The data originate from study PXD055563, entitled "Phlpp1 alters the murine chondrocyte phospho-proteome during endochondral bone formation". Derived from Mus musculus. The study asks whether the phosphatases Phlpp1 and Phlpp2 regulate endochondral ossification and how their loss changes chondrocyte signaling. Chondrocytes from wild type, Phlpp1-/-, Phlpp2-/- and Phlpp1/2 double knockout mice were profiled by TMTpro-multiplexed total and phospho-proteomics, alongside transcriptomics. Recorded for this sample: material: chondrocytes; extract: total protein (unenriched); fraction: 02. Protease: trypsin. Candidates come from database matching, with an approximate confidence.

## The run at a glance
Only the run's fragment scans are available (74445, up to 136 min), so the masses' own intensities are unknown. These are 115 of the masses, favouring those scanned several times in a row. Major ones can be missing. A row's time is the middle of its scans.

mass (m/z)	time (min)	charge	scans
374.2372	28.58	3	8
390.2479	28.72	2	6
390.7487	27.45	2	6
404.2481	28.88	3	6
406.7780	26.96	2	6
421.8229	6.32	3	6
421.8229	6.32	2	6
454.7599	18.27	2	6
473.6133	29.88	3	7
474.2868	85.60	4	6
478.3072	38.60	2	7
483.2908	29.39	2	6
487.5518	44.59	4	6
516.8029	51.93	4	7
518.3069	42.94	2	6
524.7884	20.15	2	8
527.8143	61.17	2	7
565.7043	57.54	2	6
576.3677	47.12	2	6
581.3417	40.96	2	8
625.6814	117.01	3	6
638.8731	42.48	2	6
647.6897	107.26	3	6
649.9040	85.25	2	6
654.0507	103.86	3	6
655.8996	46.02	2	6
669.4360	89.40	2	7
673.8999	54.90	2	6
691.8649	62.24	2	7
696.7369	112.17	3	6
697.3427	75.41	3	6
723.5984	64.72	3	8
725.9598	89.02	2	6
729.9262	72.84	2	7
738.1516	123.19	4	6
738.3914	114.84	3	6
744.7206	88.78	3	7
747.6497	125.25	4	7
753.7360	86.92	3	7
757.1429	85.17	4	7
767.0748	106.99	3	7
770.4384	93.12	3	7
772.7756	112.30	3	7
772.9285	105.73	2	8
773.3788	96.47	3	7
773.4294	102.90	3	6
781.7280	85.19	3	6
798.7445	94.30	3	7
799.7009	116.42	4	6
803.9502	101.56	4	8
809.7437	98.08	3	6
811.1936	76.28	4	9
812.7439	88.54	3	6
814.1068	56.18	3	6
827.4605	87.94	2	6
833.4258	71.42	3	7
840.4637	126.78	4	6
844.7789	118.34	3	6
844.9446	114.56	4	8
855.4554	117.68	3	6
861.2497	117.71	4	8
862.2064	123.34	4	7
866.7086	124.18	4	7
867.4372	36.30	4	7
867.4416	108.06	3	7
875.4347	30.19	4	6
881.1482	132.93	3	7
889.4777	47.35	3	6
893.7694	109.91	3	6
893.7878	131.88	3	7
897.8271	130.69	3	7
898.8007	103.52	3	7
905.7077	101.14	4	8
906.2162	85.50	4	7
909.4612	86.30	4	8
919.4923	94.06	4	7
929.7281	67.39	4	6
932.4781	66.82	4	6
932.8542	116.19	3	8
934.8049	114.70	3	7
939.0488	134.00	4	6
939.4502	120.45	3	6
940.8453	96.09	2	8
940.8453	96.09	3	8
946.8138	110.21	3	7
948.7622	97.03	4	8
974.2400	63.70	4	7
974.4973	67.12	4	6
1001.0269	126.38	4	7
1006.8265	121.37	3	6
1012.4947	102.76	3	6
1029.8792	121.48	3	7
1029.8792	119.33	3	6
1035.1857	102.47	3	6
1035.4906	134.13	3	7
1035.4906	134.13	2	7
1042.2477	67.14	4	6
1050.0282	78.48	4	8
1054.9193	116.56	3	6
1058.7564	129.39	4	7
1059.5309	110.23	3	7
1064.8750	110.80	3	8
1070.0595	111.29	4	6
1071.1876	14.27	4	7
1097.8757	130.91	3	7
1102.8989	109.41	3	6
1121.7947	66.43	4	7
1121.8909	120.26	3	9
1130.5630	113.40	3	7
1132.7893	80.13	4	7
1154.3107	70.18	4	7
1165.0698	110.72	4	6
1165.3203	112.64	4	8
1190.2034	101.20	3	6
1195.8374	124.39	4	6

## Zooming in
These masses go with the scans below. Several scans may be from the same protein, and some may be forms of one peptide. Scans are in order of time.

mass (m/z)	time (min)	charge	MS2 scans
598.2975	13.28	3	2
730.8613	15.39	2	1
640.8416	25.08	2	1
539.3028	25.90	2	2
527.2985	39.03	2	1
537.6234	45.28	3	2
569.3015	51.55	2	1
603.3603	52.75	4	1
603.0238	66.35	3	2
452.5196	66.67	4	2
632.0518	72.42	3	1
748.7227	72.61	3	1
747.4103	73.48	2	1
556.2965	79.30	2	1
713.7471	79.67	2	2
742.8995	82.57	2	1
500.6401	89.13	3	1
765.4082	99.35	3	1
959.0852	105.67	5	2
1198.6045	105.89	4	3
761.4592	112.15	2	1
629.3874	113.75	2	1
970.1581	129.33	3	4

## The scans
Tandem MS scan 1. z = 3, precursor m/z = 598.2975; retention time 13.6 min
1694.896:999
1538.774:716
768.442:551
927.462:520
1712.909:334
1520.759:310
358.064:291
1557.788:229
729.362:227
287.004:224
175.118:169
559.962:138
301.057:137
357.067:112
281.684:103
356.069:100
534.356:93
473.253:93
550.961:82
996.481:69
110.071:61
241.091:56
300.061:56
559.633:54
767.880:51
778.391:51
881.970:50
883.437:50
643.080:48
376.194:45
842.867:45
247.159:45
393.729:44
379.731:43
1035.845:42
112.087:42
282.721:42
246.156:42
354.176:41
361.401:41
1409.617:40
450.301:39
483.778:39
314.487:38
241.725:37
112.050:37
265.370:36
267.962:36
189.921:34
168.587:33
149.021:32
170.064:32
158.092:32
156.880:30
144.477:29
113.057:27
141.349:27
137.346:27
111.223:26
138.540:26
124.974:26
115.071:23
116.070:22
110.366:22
Fragment ions: nothing assigned
Ranking: no peptide assigned

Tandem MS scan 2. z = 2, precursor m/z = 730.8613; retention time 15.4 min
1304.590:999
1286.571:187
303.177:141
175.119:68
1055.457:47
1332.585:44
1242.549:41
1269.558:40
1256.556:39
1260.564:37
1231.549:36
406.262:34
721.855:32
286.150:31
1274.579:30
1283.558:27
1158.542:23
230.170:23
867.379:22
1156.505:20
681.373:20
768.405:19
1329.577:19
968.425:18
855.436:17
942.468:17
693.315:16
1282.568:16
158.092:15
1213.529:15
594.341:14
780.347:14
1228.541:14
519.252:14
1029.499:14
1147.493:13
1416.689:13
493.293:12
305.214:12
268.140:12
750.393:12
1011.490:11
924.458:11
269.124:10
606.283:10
Fragment ions:
| m/z | ion |
|---|---|
| 158.092 | y1-NH3 |
| 175.119 | y1 |
| 286.150 | y2-NH3 |
| 303.177 | y2 |
| 305.214 | cleaved tag |
| 406.262 | b1 |
| 493.293 | b2 |
| 519.252 | y4 |
| 594.341 | b3 |
| 606.283 | y5 |
| 681.373 | b4 |
| 693.315 | y6 |
| 721.855 | precursor-H2O²⁺ |
| 750.393 | b5-H2O |
| 768.405 | b5 |
| 780.347 | y7 |
| 855.436 | b6 |
| 867.379 | y8 |
| 924.458 | b7-H2O |
| 942.468 | b7 |
| 968.425 | y9 |
| 1011.490 | b8-H2O |
| 1029.499 | b8 |
| 1055.457 | y10 |
| 1158.542 | b9 |
Ranking:
1. (tmtpro)-TSTSSSSSEQR	0.99

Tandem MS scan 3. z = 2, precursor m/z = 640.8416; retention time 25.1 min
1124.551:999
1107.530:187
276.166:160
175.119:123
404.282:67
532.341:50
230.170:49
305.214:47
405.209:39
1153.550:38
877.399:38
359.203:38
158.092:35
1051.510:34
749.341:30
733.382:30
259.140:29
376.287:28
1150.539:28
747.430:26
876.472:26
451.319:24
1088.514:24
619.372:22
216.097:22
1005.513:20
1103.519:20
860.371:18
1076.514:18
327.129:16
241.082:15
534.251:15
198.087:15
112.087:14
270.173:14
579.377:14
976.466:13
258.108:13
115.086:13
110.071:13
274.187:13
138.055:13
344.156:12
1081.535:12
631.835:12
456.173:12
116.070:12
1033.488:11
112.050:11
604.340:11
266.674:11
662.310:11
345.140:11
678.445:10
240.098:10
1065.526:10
Fragment ions:
| m/z | ion |
|---|---|
| 112.087 | imm. R-NH3 |
| 158.092 | y1-NH3 |
| 175.119 | y1 |
| 259.140 | y2-NH3 |
| 276.166 | y2 |
| 305.214 | cleaved tag |
| 327.129 | internal SQE-H2O |
| 344.156 | internal QSQ |
| 345.140 | internal SQE |
| 376.287 | a1 |
| 404.282 | b1 |
| 405.209 | y3 |
| 532.341 | b2 |
| 534.251 | y4 |
| 619.372 | b3 |
| 631.835 | precursor-H2O²⁺ |
| 662.310 | y5 |
| 747.430 | b4 |
| 749.341 | y6 |
| 860.371 | y7-NH3 |
| 876.472 | b5 |
| 877.399 | y7 |
| 1005.513 | b6 |
Ranking:
1. (tmtpro)-VQSQEETR	0.99

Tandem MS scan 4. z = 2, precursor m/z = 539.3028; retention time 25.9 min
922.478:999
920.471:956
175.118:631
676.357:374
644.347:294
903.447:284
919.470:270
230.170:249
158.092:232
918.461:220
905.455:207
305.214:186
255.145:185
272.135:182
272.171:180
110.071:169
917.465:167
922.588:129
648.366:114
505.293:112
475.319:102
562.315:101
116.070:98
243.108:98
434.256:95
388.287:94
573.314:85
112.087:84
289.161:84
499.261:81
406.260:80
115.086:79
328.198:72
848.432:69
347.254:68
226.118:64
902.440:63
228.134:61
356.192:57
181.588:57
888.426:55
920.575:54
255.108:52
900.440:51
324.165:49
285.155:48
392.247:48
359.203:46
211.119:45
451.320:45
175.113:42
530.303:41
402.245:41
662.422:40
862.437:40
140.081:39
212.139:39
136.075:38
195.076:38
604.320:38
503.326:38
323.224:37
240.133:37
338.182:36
Fragment ions:
| m/z | ion |
|---|---|
| 112.087 | imm. R-NH3 |
| 158.092 | y1-NH3 |
| 175.118 | y1 |
| 243.108 | internal AGN |
| 272.135 | y2-NH3 |
| 285.155 | internal GNI |
| 289.161 | y2 |
| 305.214 | cleaved tag |
| 356.192 | internal AGNI |
| 402.245 | y3 |
| 406.260 | a1 |
| 434.256 | b1 |
| 499.261 | y4-NH3 |
| 505.293 | b2 |
| 562.315 | b3 |
| 573.314 | y5 |
| 644.347 | y6 |
| 648.366 | a4 |
| 676.357 | b4 |
Ranking:
1. (tmtpro)-EAGNINR	0.98

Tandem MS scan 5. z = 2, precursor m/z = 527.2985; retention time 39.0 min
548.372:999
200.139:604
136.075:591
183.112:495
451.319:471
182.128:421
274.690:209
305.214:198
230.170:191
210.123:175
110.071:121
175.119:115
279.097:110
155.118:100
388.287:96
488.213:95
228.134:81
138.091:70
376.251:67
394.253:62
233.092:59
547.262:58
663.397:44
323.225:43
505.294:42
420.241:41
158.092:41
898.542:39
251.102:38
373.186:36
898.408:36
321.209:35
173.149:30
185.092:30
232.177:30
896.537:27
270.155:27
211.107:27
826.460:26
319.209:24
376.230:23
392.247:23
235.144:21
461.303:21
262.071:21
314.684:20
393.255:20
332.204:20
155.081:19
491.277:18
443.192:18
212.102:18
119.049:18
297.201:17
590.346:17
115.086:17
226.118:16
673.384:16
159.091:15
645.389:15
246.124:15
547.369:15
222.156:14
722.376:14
Fragment ions:
| m/z | ion |
|---|---|
| 136.075 | imm. Y |
| 200.139 | a3 |
| 210.123 | b3-H2O |
| 228.134 | b3 |
| 251.102 | internal YD-CO |
| 279.097 | internal YD |
| 305.214 | cleaved tag |
| 373.186 | b4-H2O |
| 451.319 | y1 |
| 488.213 | b5-H2O |
| 548.372 | y2 |
| 645.389 | y3-H2O |
| 663.397 | y3 |
| 826.460 | y4 |
Ranking:
1. AGVYDPK(tmtpro)	0.45
2. AGVYPDK(tmtpro)	0.30

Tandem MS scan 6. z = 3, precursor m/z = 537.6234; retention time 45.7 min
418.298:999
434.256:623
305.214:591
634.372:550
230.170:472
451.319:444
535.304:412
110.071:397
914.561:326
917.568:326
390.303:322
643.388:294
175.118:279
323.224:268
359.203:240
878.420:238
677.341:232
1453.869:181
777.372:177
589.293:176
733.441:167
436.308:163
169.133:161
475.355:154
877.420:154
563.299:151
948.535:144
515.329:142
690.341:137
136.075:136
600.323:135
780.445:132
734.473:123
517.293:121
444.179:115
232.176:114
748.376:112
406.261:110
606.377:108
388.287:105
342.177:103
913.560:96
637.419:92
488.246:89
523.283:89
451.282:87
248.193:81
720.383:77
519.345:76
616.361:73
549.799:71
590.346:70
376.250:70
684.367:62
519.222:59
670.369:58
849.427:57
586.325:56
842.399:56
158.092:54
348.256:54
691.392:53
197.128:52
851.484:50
Fragment ions:
| m/z | ion |
|---|---|
| 158.092 | y1-NH3 |
| 175.118 | y1 |
| 305.214 | cleaved tag |
| 342.177 | y3-NH3 |
| 359.203 | y3 |
| 406.261 | a1 |
| 434.256 | b1 |
| 488.246 | y4 |
| 517.293 | b2-H2O |
| 535.304 | b2 |
| 589.293 | y5 |
| 606.377 | a3 |
| 616.361 | b3-H2O |
| 634.372 | b3 |
| 690.341 | y6 |
| 733.441 | b4 |
| 777.372 | y7 |
| 878.420 | y8 |
Ranking:
1. (tmtpro)-ETVVTSTTEPSR	0.99
Further peaks fit a co-eluting peptide: (tmtpro)-EENAEPVSK(tmtpro) (3+), giving y1 451.319, b2 563.299, y3 637.419, b3 677.341, y4 734.473, b4 748.376, b5 877.420

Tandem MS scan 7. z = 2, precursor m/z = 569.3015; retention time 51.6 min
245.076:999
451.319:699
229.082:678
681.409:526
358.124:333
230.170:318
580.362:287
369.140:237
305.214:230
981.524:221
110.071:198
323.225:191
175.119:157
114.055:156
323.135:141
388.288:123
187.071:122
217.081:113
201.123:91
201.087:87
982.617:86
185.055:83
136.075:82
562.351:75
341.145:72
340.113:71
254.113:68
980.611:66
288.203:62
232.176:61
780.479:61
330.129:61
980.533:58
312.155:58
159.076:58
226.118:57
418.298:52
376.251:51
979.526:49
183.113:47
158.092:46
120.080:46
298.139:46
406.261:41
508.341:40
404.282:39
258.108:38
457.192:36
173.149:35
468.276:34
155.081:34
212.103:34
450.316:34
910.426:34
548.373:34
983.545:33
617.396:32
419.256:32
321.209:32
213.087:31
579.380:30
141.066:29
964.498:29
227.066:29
Fragment ions:
| m/z | ion |
|---|---|
| 114.055 | b1 |
| 201.087 | a2 |
| 229.082 | b2 |
| 305.214 | cleaved tag |
| 330.129 | a3 |
| 340.113 | b3-H2O |
| 358.124 | b3 |
| 451.319 | y1 |
| 457.192 | b4 |
| 562.351 | y2-H2O |
| 580.362 | y2 |
| 681.409 | y3 |
| 780.479 | y4 |
Ranking:
1. (ac)-ADEVTEK(tmtpro)	0.99

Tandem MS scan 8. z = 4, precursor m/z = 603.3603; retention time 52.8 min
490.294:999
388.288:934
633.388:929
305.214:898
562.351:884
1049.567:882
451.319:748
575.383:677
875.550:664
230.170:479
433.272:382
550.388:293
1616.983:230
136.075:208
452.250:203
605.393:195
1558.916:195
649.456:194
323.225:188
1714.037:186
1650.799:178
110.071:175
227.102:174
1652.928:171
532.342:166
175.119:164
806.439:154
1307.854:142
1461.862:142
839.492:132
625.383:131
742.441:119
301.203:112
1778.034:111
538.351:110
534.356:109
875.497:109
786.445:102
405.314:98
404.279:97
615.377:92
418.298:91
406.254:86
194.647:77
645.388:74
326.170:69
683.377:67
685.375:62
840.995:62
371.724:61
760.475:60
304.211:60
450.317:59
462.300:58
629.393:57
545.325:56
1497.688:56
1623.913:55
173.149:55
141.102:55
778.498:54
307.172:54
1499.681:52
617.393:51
Fragment ions:
| m/z | ion |
|---|---|
| 305.214 | cleaved tag |
| 326.170 | internal PEV |
| 405.314 | a1 |
| 451.319 | y1 |
| 534.356 | a2 |
| 545.325 | b2-NH3 |
| 550.388 | y2 |
| 562.351 | b2 |
| 605.393 | a3 |
| 615.377 | b3-H2O |
| 633.388 | b3 |
| 649.456 | y3 |
| 778.498 | y4 |
| 806.439 | internal PM(ox)EK(tmtpro) |
| 840.995 | y9²⁺ |
| 875.550 | y5 |
| 1307.854 | y6 |
| 1616.983 | y9-CH4SO |
| 1714.037 | y10-CH4SO |
| 1778.034 | y10 |
Ranking:
1. K(tmtpro)EAPPM(ox)EK(tmtpro)PEVVK(tmtpro)	0.45
2. (tmtpro)-KEAPPM(ox)EK(tmtpro)PEVVK(tmtpro)	0.30
3. K(tmtpro)EAPP(ox)MEK(tmtpro)PEVVK(tmtpro)	0.20

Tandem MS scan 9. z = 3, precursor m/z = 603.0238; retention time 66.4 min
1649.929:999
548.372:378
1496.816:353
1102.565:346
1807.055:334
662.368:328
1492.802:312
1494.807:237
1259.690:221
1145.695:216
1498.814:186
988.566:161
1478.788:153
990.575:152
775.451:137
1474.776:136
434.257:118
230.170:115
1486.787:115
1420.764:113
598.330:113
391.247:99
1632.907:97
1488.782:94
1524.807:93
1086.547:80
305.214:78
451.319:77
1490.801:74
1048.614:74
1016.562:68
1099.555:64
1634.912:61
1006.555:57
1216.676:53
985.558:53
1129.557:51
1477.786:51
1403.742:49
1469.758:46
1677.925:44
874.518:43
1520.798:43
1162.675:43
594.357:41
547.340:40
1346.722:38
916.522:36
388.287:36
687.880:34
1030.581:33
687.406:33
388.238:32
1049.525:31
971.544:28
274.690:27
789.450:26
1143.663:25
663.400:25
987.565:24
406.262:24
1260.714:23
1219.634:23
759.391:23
Fragment ions:
| m/z | ion |
|---|---|
| 274.690 | y2²⁺ |
| 305.214 | cleaved tag |
| 406.262 | a1 |
| 434.257 | b1 |
| 451.319 | y1 |
| 547.340 | b2 |
| 548.372 | y2 |
| 662.368 | b3 |
| 663.400 | y3 |
| 687.406 | y9²⁺ |
| 775.451 | b4 |
| 874.518 | b5 |
| 916.522 | y5-NH3 |
| 971.544 | b6-NH3 |
| 988.566 | b6 |
| 1145.695 | y7 |
| 1259.690 | b8 |
| 1260.714 | y8 |
| 1807.055 | precursor |
Ranking:
1. (tmtpro)-EIDLVNRDPK(tmtpro)	0.99

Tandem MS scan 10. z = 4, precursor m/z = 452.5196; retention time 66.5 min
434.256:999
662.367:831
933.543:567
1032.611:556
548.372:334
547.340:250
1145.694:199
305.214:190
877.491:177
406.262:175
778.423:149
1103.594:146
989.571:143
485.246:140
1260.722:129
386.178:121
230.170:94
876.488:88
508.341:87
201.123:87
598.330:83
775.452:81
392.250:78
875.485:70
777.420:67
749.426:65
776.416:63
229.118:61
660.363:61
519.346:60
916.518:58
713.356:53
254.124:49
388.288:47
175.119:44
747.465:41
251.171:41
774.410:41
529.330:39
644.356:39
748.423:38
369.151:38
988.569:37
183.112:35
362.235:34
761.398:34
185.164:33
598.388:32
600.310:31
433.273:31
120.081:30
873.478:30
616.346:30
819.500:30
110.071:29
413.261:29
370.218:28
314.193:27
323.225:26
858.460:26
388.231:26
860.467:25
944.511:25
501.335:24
The same neutral mass as scan 9, in a different charge state and at about the same time. Recurring here: scan 9's b1, b2, b3, b4, b6, y2, y7 and y8.
Fragment ions:
| m/z | ion |
|---|---|
| 201.123 | internal ID-CO |
| 229.118 | internal ID |
| 305.214 | cleaved tag |
| 370.218 | internal VNR |
| 386.178 | internal NRD |
| 406.262 | a1 |
| 434.256 | b1 |
| 485.246 | internal VNRD |
| 519.346 | a2 |
| 529.330 | b2-H2O |
| 547.340 | b2 |
| 548.372 | y2 |
| 644.356 | b3-H2O |
| 662.367 | b3 |
| 775.452 | b4 |
| 819.500 | y4 |
| 916.518 | y5-NH3 |
| 933.543 | y5 |
| 988.569 | b6 |
| 1032.611 | y6 |
| 1145.694 | y7 |
| 1260.722 | y8 |
Ranking:
1. (tmtpro)-EIDLVNRDPK(tmtpro)	0.99

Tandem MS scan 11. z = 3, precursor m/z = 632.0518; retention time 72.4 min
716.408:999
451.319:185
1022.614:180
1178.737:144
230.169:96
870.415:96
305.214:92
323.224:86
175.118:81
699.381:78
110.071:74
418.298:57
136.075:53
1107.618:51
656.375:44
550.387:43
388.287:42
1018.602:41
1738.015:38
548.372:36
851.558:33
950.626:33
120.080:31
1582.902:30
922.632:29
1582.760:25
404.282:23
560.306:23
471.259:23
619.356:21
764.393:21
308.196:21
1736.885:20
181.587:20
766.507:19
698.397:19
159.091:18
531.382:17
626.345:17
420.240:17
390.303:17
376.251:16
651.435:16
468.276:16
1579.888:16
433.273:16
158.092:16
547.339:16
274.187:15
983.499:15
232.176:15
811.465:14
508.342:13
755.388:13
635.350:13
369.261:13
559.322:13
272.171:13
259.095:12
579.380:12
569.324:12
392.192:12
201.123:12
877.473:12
Fragment ions:
| m/z | ion |
|---|---|
| 136.075 | imm. Y |
| 158.092 | y1-NH3 |
| 175.118 | y1 |
| 305.214 | cleaved tag |
| 308.196 | internal PPI |
| 369.261 | b1²⁺ |
| 392.192 | y3-NH3 |
| 471.259 | internal PPIY |
| 619.356 | y5 |
| 699.381 | y6-NH3 |
| 716.408 | y6 |
| 851.558 | b2 |
| 922.632 | a3 |
| 950.626 | b3 |
| 1178.737 | b5 |
Ranking:
1. (tmtpro)-K(tmtpro)NVIDPPIYAR	0.99

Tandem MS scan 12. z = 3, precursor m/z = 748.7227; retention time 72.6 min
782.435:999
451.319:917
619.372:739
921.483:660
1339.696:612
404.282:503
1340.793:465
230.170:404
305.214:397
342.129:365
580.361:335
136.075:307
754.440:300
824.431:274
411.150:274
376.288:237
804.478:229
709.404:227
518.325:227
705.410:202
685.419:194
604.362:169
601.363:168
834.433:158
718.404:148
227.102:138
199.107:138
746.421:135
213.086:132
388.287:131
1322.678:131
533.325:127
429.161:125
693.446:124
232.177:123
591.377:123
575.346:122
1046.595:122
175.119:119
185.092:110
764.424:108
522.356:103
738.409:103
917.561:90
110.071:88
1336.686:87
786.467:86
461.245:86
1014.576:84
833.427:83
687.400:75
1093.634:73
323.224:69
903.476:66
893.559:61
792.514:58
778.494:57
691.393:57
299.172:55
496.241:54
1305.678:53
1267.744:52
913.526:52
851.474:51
Fragment ions:
| m/z | ion |
|---|---|
| 136.075 | imm. Y |
| 185.092 | internal PD-CO |
| 199.107 | internal PE-CO |
| 213.086 | internal PD |
| 227.102 | internal PE |
| 305.214 | cleaved tag |
| 342.129 | internal PED |
| 376.288 | a1 |
| 404.282 | b1 |
| 429.161 | internal PEDS |
| 451.319 | y1 |
| 461.245 | y5²⁺ |
| 518.325 | b2 |
| 580.361 | y2 |
| 591.377 | a3 |
| 601.363 | b3-H2O |
| 619.372 | b3 |
| 691.393 | y3-H2O |
| 709.404 | y3 |
| 754.440 | a4 |
| 764.424 | b4-H2O |
| 782.435 | b4 |
| 824.431 | y4 |
| 903.476 | y5-H2O |
| 921.483 | y5 |
Ranking:
1. (tmtpro)-VNTYPEDSLPDEEK(tmtpro)	0.99

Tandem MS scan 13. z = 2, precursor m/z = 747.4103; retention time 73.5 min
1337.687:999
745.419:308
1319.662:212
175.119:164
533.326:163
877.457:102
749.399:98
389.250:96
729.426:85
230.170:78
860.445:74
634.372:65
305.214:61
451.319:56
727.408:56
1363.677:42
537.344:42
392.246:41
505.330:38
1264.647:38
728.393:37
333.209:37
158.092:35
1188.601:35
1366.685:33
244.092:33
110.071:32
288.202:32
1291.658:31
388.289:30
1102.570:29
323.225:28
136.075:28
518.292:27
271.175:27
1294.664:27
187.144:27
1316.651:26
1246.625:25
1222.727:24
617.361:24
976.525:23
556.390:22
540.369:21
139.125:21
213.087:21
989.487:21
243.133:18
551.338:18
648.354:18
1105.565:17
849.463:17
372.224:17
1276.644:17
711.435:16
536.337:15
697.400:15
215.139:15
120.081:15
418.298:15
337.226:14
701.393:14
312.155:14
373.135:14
Fragment ions:
| m/z | ion |
|---|---|
| 158.092 | y1-NH3 |
| 175.119 | y1 |
| 271.175 | y2-NH3 |
| 288.202 | y2 |
| 305.214 | cleaved tag |
| 372.224 | y3-NH3 |
| 373.135 | internal EDQ |
| 389.250 | y3 |
| 392.246 | b1 |
| 505.330 | b2 |
| 518.292 | y4 |
| 617.361 | y5 |
| 634.372 | b3 |
| 727.408 | y6-H2O |
| 728.393 | y6-NH3 |
| 745.419 | y6 |
| 749.399 | b4 |
| 849.463 | a5 |
| 860.445 | y7 |
| 877.457 | b5 |
| 976.525 | b6 |
| 989.487 | y8 |
| 1102.570 | y9 |
| 1105.565 | b7 |
| 1188.601 | b8-H2O |
Ranking:
1. (tmtpro)-SLEDQVETLR	0.99

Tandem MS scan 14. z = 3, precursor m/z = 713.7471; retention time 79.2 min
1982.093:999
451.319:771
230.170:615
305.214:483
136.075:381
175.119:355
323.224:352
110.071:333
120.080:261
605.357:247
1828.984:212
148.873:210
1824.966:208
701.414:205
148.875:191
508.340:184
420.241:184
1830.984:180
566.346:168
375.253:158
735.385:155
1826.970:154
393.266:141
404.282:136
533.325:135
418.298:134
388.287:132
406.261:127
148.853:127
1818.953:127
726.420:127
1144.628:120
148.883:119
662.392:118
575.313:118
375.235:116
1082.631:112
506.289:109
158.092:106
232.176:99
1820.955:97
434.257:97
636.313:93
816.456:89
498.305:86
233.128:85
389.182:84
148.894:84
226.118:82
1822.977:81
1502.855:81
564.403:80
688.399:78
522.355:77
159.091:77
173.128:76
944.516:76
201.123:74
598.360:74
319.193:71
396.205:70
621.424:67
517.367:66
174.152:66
Fragment ions:
| m/z | ion |
|---|---|
| 158.092 | y1-NH3 |
| 175.119 | y1 |
| 305.214 | cleaved tag |
| 375.235 | y3 |
| 406.261 | a1 |
| 434.257 | b1 |
| 498.305 | b3²⁺ |
| 575.313 | y5 |
| 598.360 | b5²⁺ |
| 662.392 | b6²⁺ |
| 688.399 | y6 |
| 726.420 | b7²⁺ |
| 816.456 | y7 |
| 944.516 | y8 |
| 1082.631 | b4 |
| 1144.628 | y10 |
Ranking:
1. (tmtpro)-EK(tmtpro)ESLQQLAEVTR	0.99

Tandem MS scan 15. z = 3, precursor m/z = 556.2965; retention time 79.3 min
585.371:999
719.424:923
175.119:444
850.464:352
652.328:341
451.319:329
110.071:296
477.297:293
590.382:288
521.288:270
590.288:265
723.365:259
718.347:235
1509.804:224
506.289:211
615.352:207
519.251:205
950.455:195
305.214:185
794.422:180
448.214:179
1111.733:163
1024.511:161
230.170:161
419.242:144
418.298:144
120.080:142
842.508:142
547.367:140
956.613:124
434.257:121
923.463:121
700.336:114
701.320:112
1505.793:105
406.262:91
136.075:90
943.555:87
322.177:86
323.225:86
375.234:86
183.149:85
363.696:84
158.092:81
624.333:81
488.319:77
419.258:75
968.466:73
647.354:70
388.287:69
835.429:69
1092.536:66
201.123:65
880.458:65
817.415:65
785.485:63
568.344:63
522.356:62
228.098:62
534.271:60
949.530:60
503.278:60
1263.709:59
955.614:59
Fragment ions:
| m/z | ion |
|---|---|
| 158.092 | y1-NH3 |
| 175.119 | y1 |
| 305.214 | cleaved tag |
| 406.262 | b1 |
| 448.214 | y4 |
| 477.297 | b2 |
| 519.251 | y5 |
| 590.288 | y6 |
| 590.382 | b3 |
| 700.336 | y7-H2O |
| 701.320 | y7-NH3 |
| 718.347 | y7 |
| 719.424 | b4 |
| 817.415 | y8 |
| 850.464 | b5 |
| 949.530 | b6 |
Ranking:
1. (tmtpro)-TALEMVQAAGTDR	0.99
Further peaks fit a co-eluting peptide: (tmtpro)-ESMATGSIPITVR (3+), giving y3 375.234, y4 488.319, b2 521.288, y5 585.371, b3 652.328, b4 723.365, y7 785.485, y8 842.508, y9 943.555, b7 968.466

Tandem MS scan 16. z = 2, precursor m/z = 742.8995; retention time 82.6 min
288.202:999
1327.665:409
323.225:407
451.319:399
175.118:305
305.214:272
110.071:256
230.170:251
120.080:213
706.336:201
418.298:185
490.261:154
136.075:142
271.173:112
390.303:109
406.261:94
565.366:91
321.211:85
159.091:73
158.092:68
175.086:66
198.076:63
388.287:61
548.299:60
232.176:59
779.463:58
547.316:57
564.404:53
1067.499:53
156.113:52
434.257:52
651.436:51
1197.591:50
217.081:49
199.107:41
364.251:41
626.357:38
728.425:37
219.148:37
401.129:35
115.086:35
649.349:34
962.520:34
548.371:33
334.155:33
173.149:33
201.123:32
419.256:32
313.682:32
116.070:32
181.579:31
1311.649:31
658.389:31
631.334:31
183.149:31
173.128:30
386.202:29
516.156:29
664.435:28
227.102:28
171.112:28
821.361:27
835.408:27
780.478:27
Fragment ions:
| m/z | ion |
|---|---|
| 120.080 | imm. F |
| 158.092 | y1-NH3 |
| 175.118 | y1 |
| 217.081 | internal DT |
| 271.173 | y2-NH3 |
| 288.202 | y2 |
| 305.214 | cleaved tag |
| 386.202 | y3-NH3 |
| 390.303 | a1 |
| 418.298 | b1 |
| 490.261 | y4 |
| 565.366 | b2 |
| 664.435 | b3 |
| 706.336 | y6 |
| 779.463 | b4 |
| 821.361 | y7 |
| 1067.499 | y9 |
| 1197.591 | b8 |
Ranking:
1. (tmtpro)-IFVDTDSDIR	0.99

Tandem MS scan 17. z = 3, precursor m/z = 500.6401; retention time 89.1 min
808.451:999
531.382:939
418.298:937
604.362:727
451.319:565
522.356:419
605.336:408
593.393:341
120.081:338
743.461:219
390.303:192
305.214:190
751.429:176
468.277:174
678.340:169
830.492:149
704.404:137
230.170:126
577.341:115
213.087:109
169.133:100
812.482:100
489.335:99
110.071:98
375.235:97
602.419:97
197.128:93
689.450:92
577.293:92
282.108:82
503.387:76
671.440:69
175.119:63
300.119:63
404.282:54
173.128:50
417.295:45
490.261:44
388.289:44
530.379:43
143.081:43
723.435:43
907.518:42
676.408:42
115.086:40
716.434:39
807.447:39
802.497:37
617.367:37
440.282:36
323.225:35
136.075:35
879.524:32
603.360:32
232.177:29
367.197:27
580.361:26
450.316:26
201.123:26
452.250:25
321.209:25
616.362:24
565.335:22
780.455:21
Fragment ions:
| m/z | ion |
|---|---|
| 115.086 | internal AA-CO |
| 120.081 | imm. F |
| 143.081 | internal AA |
| 305.214 | cleaved tag |
| 390.303 | a1 |
| 418.298 | b1 |
| 451.319 | y1 |
| 489.335 | b2 |
| 522.356 | y2 |
| 593.393 | y3 |
| 604.362 | b3 |
| 723.435 | a4 |
| 751.429 | b4 |
| 780.455 | a5 |
| 808.451 | b5 |
| 879.524 | y6-NH3 |
| 907.518 | b6 |
Ranking:
1. (tmtpro)-LADFGVAAK(tmtpro)	0.99
Further peaks fit a co-eluting peptide: (tmtpro)-LIASMTSDSLR (3+), giving y1 175.119, y3 375.235, y4 490.261, b2 531.382, y5 577.293, b3 602.419, y6 678.340, b4 689.450

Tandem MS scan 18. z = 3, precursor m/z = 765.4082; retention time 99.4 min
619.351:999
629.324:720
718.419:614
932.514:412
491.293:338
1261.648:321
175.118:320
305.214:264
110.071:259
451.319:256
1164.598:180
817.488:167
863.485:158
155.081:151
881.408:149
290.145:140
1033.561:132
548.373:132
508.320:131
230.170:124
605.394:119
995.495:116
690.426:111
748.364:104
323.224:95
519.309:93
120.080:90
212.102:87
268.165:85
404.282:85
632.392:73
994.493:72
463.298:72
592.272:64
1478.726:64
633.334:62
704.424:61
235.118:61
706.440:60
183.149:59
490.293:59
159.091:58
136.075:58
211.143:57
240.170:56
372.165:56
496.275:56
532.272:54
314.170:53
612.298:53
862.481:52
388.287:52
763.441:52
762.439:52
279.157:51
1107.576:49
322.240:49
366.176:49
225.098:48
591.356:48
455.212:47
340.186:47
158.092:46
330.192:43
Fragment ions:
| m/z | ion |
|---|---|
| 110.071 | imm. H |
| 155.081 | internal PG |
| 158.092 | y1-NH3 |
| 159.091 | imm. W |
| 175.118 | y1 |
| 183.149 | internal PL-CO |
| 211.143 | internal PL |
| 235.118 | internal HP |
| 268.165 | internal PGI |
| 290.145 | y2 |
| 305.214 | cleaved tag |
| 314.170 | internal VVD |
| 340.186 | internal PLE |
| 366.176 | internal LDH |
| 455.212 | internal PLED |
| 463.298 | a1 |
| 491.293 | b1 |
| 496.275 | internal PGILD |
| 532.272 | y4 |
| 591.356 | a2 |
| 612.298 | y5-NH3 |
| 619.351 | b2 |
| 629.324 | y5 |
| 633.334 | internal PGILDH |
| 690.426 | a3 |
| 718.419 | b3 |
| 817.488 | b4 |
| 881.408 | y7 |
| 932.514 | b5 |
| 994.493 | y8 |
| 1033.561 | b6 |
| 1107.576 | y9 |
| 1164.598 | y10 |
| 1261.648 | y11 |
Ranking:
1. (tmtpro)-WQVVDTPGILDHPLEDR	0.99
Further peaks fit a co-eluting peptide: (tmtpro)-VDIETPNLEGTLTGPK(tmtpro) (3+), giving y1 451.319, b2 519.309, y2 548.373, y3 605.394, b3 632.392, y4 706.440, b5 862.481

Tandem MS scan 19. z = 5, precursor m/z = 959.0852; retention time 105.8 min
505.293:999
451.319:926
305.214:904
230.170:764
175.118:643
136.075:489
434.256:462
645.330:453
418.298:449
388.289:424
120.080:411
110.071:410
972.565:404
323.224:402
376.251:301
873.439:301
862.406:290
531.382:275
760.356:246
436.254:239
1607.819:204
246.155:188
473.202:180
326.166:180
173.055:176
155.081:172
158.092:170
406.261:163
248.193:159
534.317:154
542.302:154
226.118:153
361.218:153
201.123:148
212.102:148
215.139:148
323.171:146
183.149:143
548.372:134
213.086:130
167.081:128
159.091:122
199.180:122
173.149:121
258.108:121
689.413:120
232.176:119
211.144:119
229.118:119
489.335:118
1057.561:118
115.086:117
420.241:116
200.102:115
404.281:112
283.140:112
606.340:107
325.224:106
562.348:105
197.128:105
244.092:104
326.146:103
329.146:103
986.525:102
Fragment ions:
| m/z | ion |
|---|---|
| 136.075 | imm. Y |
| 158.092 | y1-NH3 |
| 175.118 | y1 |
| 246.155 | y2 |
| 258.108 | internal DAA |
| 305.214 | cleaved tag |
| 323.171 | y6²⁺ |
| 329.146 | internal AQE |
| 406.261 | a1 |
| 434.256 | b1 |
| 436.254 | internal PPLQ |
| 473.202 | internal PPYD |
| 505.293 | b2 |
| 645.330 | y6 |
| 760.356 | y7 |
| 873.439 | y8 |
| 986.525 | y9 |
| 1057.561 | y10 |
Ranking:
1. (tmtpro)-EAPPPLQPPQPPSPTEDEK(tmtpro)MPPYDEETQAIIDAAQEAR	0.60

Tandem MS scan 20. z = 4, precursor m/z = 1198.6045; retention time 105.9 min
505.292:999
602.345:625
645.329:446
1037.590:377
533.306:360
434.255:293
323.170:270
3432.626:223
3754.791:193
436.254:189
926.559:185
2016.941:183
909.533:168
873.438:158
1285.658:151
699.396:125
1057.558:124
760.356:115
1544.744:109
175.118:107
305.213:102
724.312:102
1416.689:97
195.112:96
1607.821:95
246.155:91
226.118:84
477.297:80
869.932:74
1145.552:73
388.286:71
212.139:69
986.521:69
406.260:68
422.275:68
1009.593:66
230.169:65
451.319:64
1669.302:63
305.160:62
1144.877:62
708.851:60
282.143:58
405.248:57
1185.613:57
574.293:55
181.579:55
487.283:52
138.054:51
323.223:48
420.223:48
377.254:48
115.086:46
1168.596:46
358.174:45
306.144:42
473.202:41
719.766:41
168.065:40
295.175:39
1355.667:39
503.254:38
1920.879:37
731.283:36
Fragment ions:
| m/z | ion |
|---|---|
| 175.118 | y1 |
| 195.112 | internal PP |
| 226.118 | internal QP |
| 246.155 | y2 |
| 282.143 | internal PPS |
| 305.213 | cleaved tag |
| 323.170 | y6²⁺ |
| 358.174 | y3-NH3 |
| 405.248 | internal PPPL |
| 406.260 | a1 |
| 420.223 | internal PPQP |
| 434.255 | b1 |
| 436.254 | internal PPLQ |
| 473.202 | internal PPYD |
| 477.297 | a2 |
| 487.283 | b2-H2O |
| 503.254 | y4 |
| 505.292 | b2 |
| 533.306 | internal PPPLQ |
| 574.293 | y5 |
| 602.345 | b3 |
| 645.329 | y6 |
| 699.396 | b4 |
| 731.283 | internal PPYDEE |
| 760.356 | y7 |
| 873.438 | y8 |
| 909.533 | b6 |
| 986.521 | y9 |
| 1009.593 | a7 |
| 1037.590 | b7 |
| 1057.558 | y10 |
| 1144.877 | y28³⁺ |
| 1168.596 | y11-NH3 |
| 1185.613 | y11 |
| 1544.744 | y14 |
| 2016.941 | y18 |
| 3432.626 | y28 |
| 3754.791 | y31 |
Ranking:
1. (tmtpro)-EAPPPLQPPQPPSPTEDEK(tmtpro)MPPYDEETQAIIDAAQEAR	0.99

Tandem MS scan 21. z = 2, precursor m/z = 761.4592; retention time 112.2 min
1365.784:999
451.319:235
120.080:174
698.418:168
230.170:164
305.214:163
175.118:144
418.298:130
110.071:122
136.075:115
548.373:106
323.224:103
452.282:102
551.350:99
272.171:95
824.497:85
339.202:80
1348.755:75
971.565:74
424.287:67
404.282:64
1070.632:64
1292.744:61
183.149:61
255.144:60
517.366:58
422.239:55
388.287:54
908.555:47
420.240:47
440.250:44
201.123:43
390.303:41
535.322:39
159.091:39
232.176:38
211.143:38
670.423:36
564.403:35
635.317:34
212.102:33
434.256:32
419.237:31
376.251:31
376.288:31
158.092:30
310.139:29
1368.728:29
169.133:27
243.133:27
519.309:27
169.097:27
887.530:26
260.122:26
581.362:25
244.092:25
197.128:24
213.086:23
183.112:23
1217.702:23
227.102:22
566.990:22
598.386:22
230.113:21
Fragment ions:
| m/z | ion |
|---|---|
| 120.080 | imm. F |
| 158.092 | y1-NH3 |
| 175.118 | y1 |
| 255.144 | y2-NH3 |
| 272.171 | y2 |
| 305.214 | cleaved tag |
| 339.202 | internal PLQ |
| 424.287 | a1 |
| 440.250 | internal PLQT |
| 452.282 | b1 |
| 551.350 | b2 |
| 670.423 | a3 |
| 698.418 | b3 |
| 824.497 | y7 |
| 908.555 | b5 |
| 971.565 | y8 |
| 1070.632 | y9 |
Ranking:
1. (tmtpro)-FVFPLQTIPR	0.99

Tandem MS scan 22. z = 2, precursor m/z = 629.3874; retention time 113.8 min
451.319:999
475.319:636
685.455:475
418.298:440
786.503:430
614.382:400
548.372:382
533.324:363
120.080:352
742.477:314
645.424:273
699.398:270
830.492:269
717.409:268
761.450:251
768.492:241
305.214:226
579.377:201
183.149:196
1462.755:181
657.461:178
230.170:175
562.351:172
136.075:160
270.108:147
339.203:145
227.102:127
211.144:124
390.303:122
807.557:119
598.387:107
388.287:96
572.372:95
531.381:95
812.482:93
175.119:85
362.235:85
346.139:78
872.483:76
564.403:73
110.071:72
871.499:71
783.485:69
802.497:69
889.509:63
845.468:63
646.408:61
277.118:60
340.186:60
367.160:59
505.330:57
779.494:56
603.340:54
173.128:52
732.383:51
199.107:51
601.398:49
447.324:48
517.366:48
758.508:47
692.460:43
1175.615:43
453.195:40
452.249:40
Fragment ions: nothing assigned
Ranking: not identified
Several fragments fit a peptide of similar m/z: (tmtpro)-IGPITPLQFYK(tmtpro) (3+), giving y1 451.319, b2 475.319, b3 572.372, y2 614.382, b4 685.455, y3 761.450, b5 786.503, y4 889.509

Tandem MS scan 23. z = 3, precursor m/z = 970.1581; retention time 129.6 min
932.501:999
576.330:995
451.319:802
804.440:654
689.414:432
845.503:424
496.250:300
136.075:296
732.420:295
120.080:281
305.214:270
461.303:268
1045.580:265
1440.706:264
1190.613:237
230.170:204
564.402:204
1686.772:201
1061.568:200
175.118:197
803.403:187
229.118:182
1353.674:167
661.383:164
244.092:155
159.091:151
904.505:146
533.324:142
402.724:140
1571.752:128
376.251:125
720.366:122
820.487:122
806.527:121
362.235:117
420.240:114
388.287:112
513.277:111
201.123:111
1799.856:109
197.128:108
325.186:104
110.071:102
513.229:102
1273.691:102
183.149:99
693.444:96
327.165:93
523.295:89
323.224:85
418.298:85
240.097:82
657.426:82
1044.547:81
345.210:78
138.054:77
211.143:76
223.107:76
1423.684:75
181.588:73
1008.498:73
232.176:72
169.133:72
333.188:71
Fragment ions:
| m/z | ion |
|---|---|
| 136.075 | imm. Y |
| 175.118 | y1 |
| 305.214 | cleaved tag |
| 333.188 | y3 |
| 362.235 | b1 |
| 461.303 | b2 |
| 496.250 | y4 |
| 576.330 | b3 |
| 689.414 | b4 |
| 720.366 | y6-NH3 |
| 804.440 | b5 |
| 904.505 | a6 |
| 932.501 | b6 |
| 1045.580 | b7 |
| 1273.691 | b9 |
| 1571.752 | y13-CH4SO |
| 1686.772 | y14-CH4SO |
| 1799.856 | b13 |
Ranking:
1. (tmtpro)-GVDLDQLLDM(ox)SYEQLMQLYSAR	0.60
2. (tmtpro)-GVDLDQLLDMSYEQLM(ox)QLYSAR	0.30

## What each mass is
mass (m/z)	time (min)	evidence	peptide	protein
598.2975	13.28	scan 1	unknown	-
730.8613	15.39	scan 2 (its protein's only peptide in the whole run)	(tmtpro)-TSTSSSSSEQR	Spry2 (rests on one peptide)
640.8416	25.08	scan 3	(tmtpro)-VQSQEETR	Zc3h18
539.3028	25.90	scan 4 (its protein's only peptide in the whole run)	(tmtpro)-EAGNINR	Kif15 (rests on one peptide)
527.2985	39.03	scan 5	AGVYDPK(tmtpro) (only a guess)	-
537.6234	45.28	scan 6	(tmtpro)-ETVVTSTTEPSR	Prkcsh
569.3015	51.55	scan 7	(ac)-ADEVTEK(tmtpro)	Cav1
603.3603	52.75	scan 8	K(tmtpro)EAPPM(ox)EK(tmtpro)PEVVK(tmtpro) (site uncertain)	Rps15
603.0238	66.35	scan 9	(tmtpro)-EIDLVNRDPK(tmtpro)	Cav1 (or a close relative)
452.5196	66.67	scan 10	(tmtpro)-EIDLVNRDPK(tmtpro)	Cav1 (or a close relative)
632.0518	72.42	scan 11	(tmtpro)-K(tmtpro)NVIDPPIYAR	Edil3
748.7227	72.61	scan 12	(tmtpro)-VNTYPEDSLPDEEK(tmtpro)	Map4k5
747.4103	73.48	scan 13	(tmtpro)-SLEDQVETLR	Prkcsh
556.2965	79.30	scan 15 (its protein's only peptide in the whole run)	(tmtpro)-TALEMVQAAGTDR	Polr1d (rests on one peptide)
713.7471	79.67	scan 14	(tmtpro)-EK(tmtpro)ESLQQLAEVTR	Prkcsh
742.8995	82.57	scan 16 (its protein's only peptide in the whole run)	(tmtpro)-IFVDTDSDIR	Uckl1 (rests on one peptide)
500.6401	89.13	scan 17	(tmtpro)-LADFGVAAK(tmtpro)	Map4k5
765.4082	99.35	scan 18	(tmtpro)-WQVVDTPGILDHPLEDR	Gtpbp4
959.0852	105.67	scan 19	(tmtpro)-EAPPPLQPPQPPSPTEDEK(tmtpro)MPPYDEETQAIIDAAQEAR (uncertain)	Prkcsh, if the peptide is right
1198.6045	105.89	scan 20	(tmtpro)-EAPPPLQPPQPPSPTEDEK(tmtpro)MPPYDEETQAIIDAAQEAR	Prkcsh
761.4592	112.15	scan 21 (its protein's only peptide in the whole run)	(tmtpro)-FVFPLQTIPR	Slco2a1 (rests on one peptide)
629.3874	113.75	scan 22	unknown	-
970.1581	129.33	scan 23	(tmtpro)-GVDLDQLLDM(ox)SYEQLMQLYSAR (site uncertain)	Rps15

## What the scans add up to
- Scans 6, 13, 14 and 20: 4 peptides of Glucosidase 2 subunit beta (Prkcsh, O08795). These scans cover residues 123-135, 168-177, 330-367 and 481-492 of its 521 residues. Scan 19 may belong here too.
- Scans 7, 9 and 10: 2 peptides of Caveolin-1 (Cav1, P49817). These scans cover residues 33-39 and 48-57 of its 178 residues. 1 of the peptides could also come from a close relative.
- Scans 8 and 23: 2 peptides of Small ribosomal subunit protein uS19 (Rps15, P62843). These scans cover residues 19-40 and 65-77 of its 145 residues.
- Scans 12 and 17: 2 peptides of Mitogen-activated protein kinase kinase kinase kinase 5 (Map4k5, Q8BPM2). These scans cover residues 156-164 and 398-411 of its 847 residues.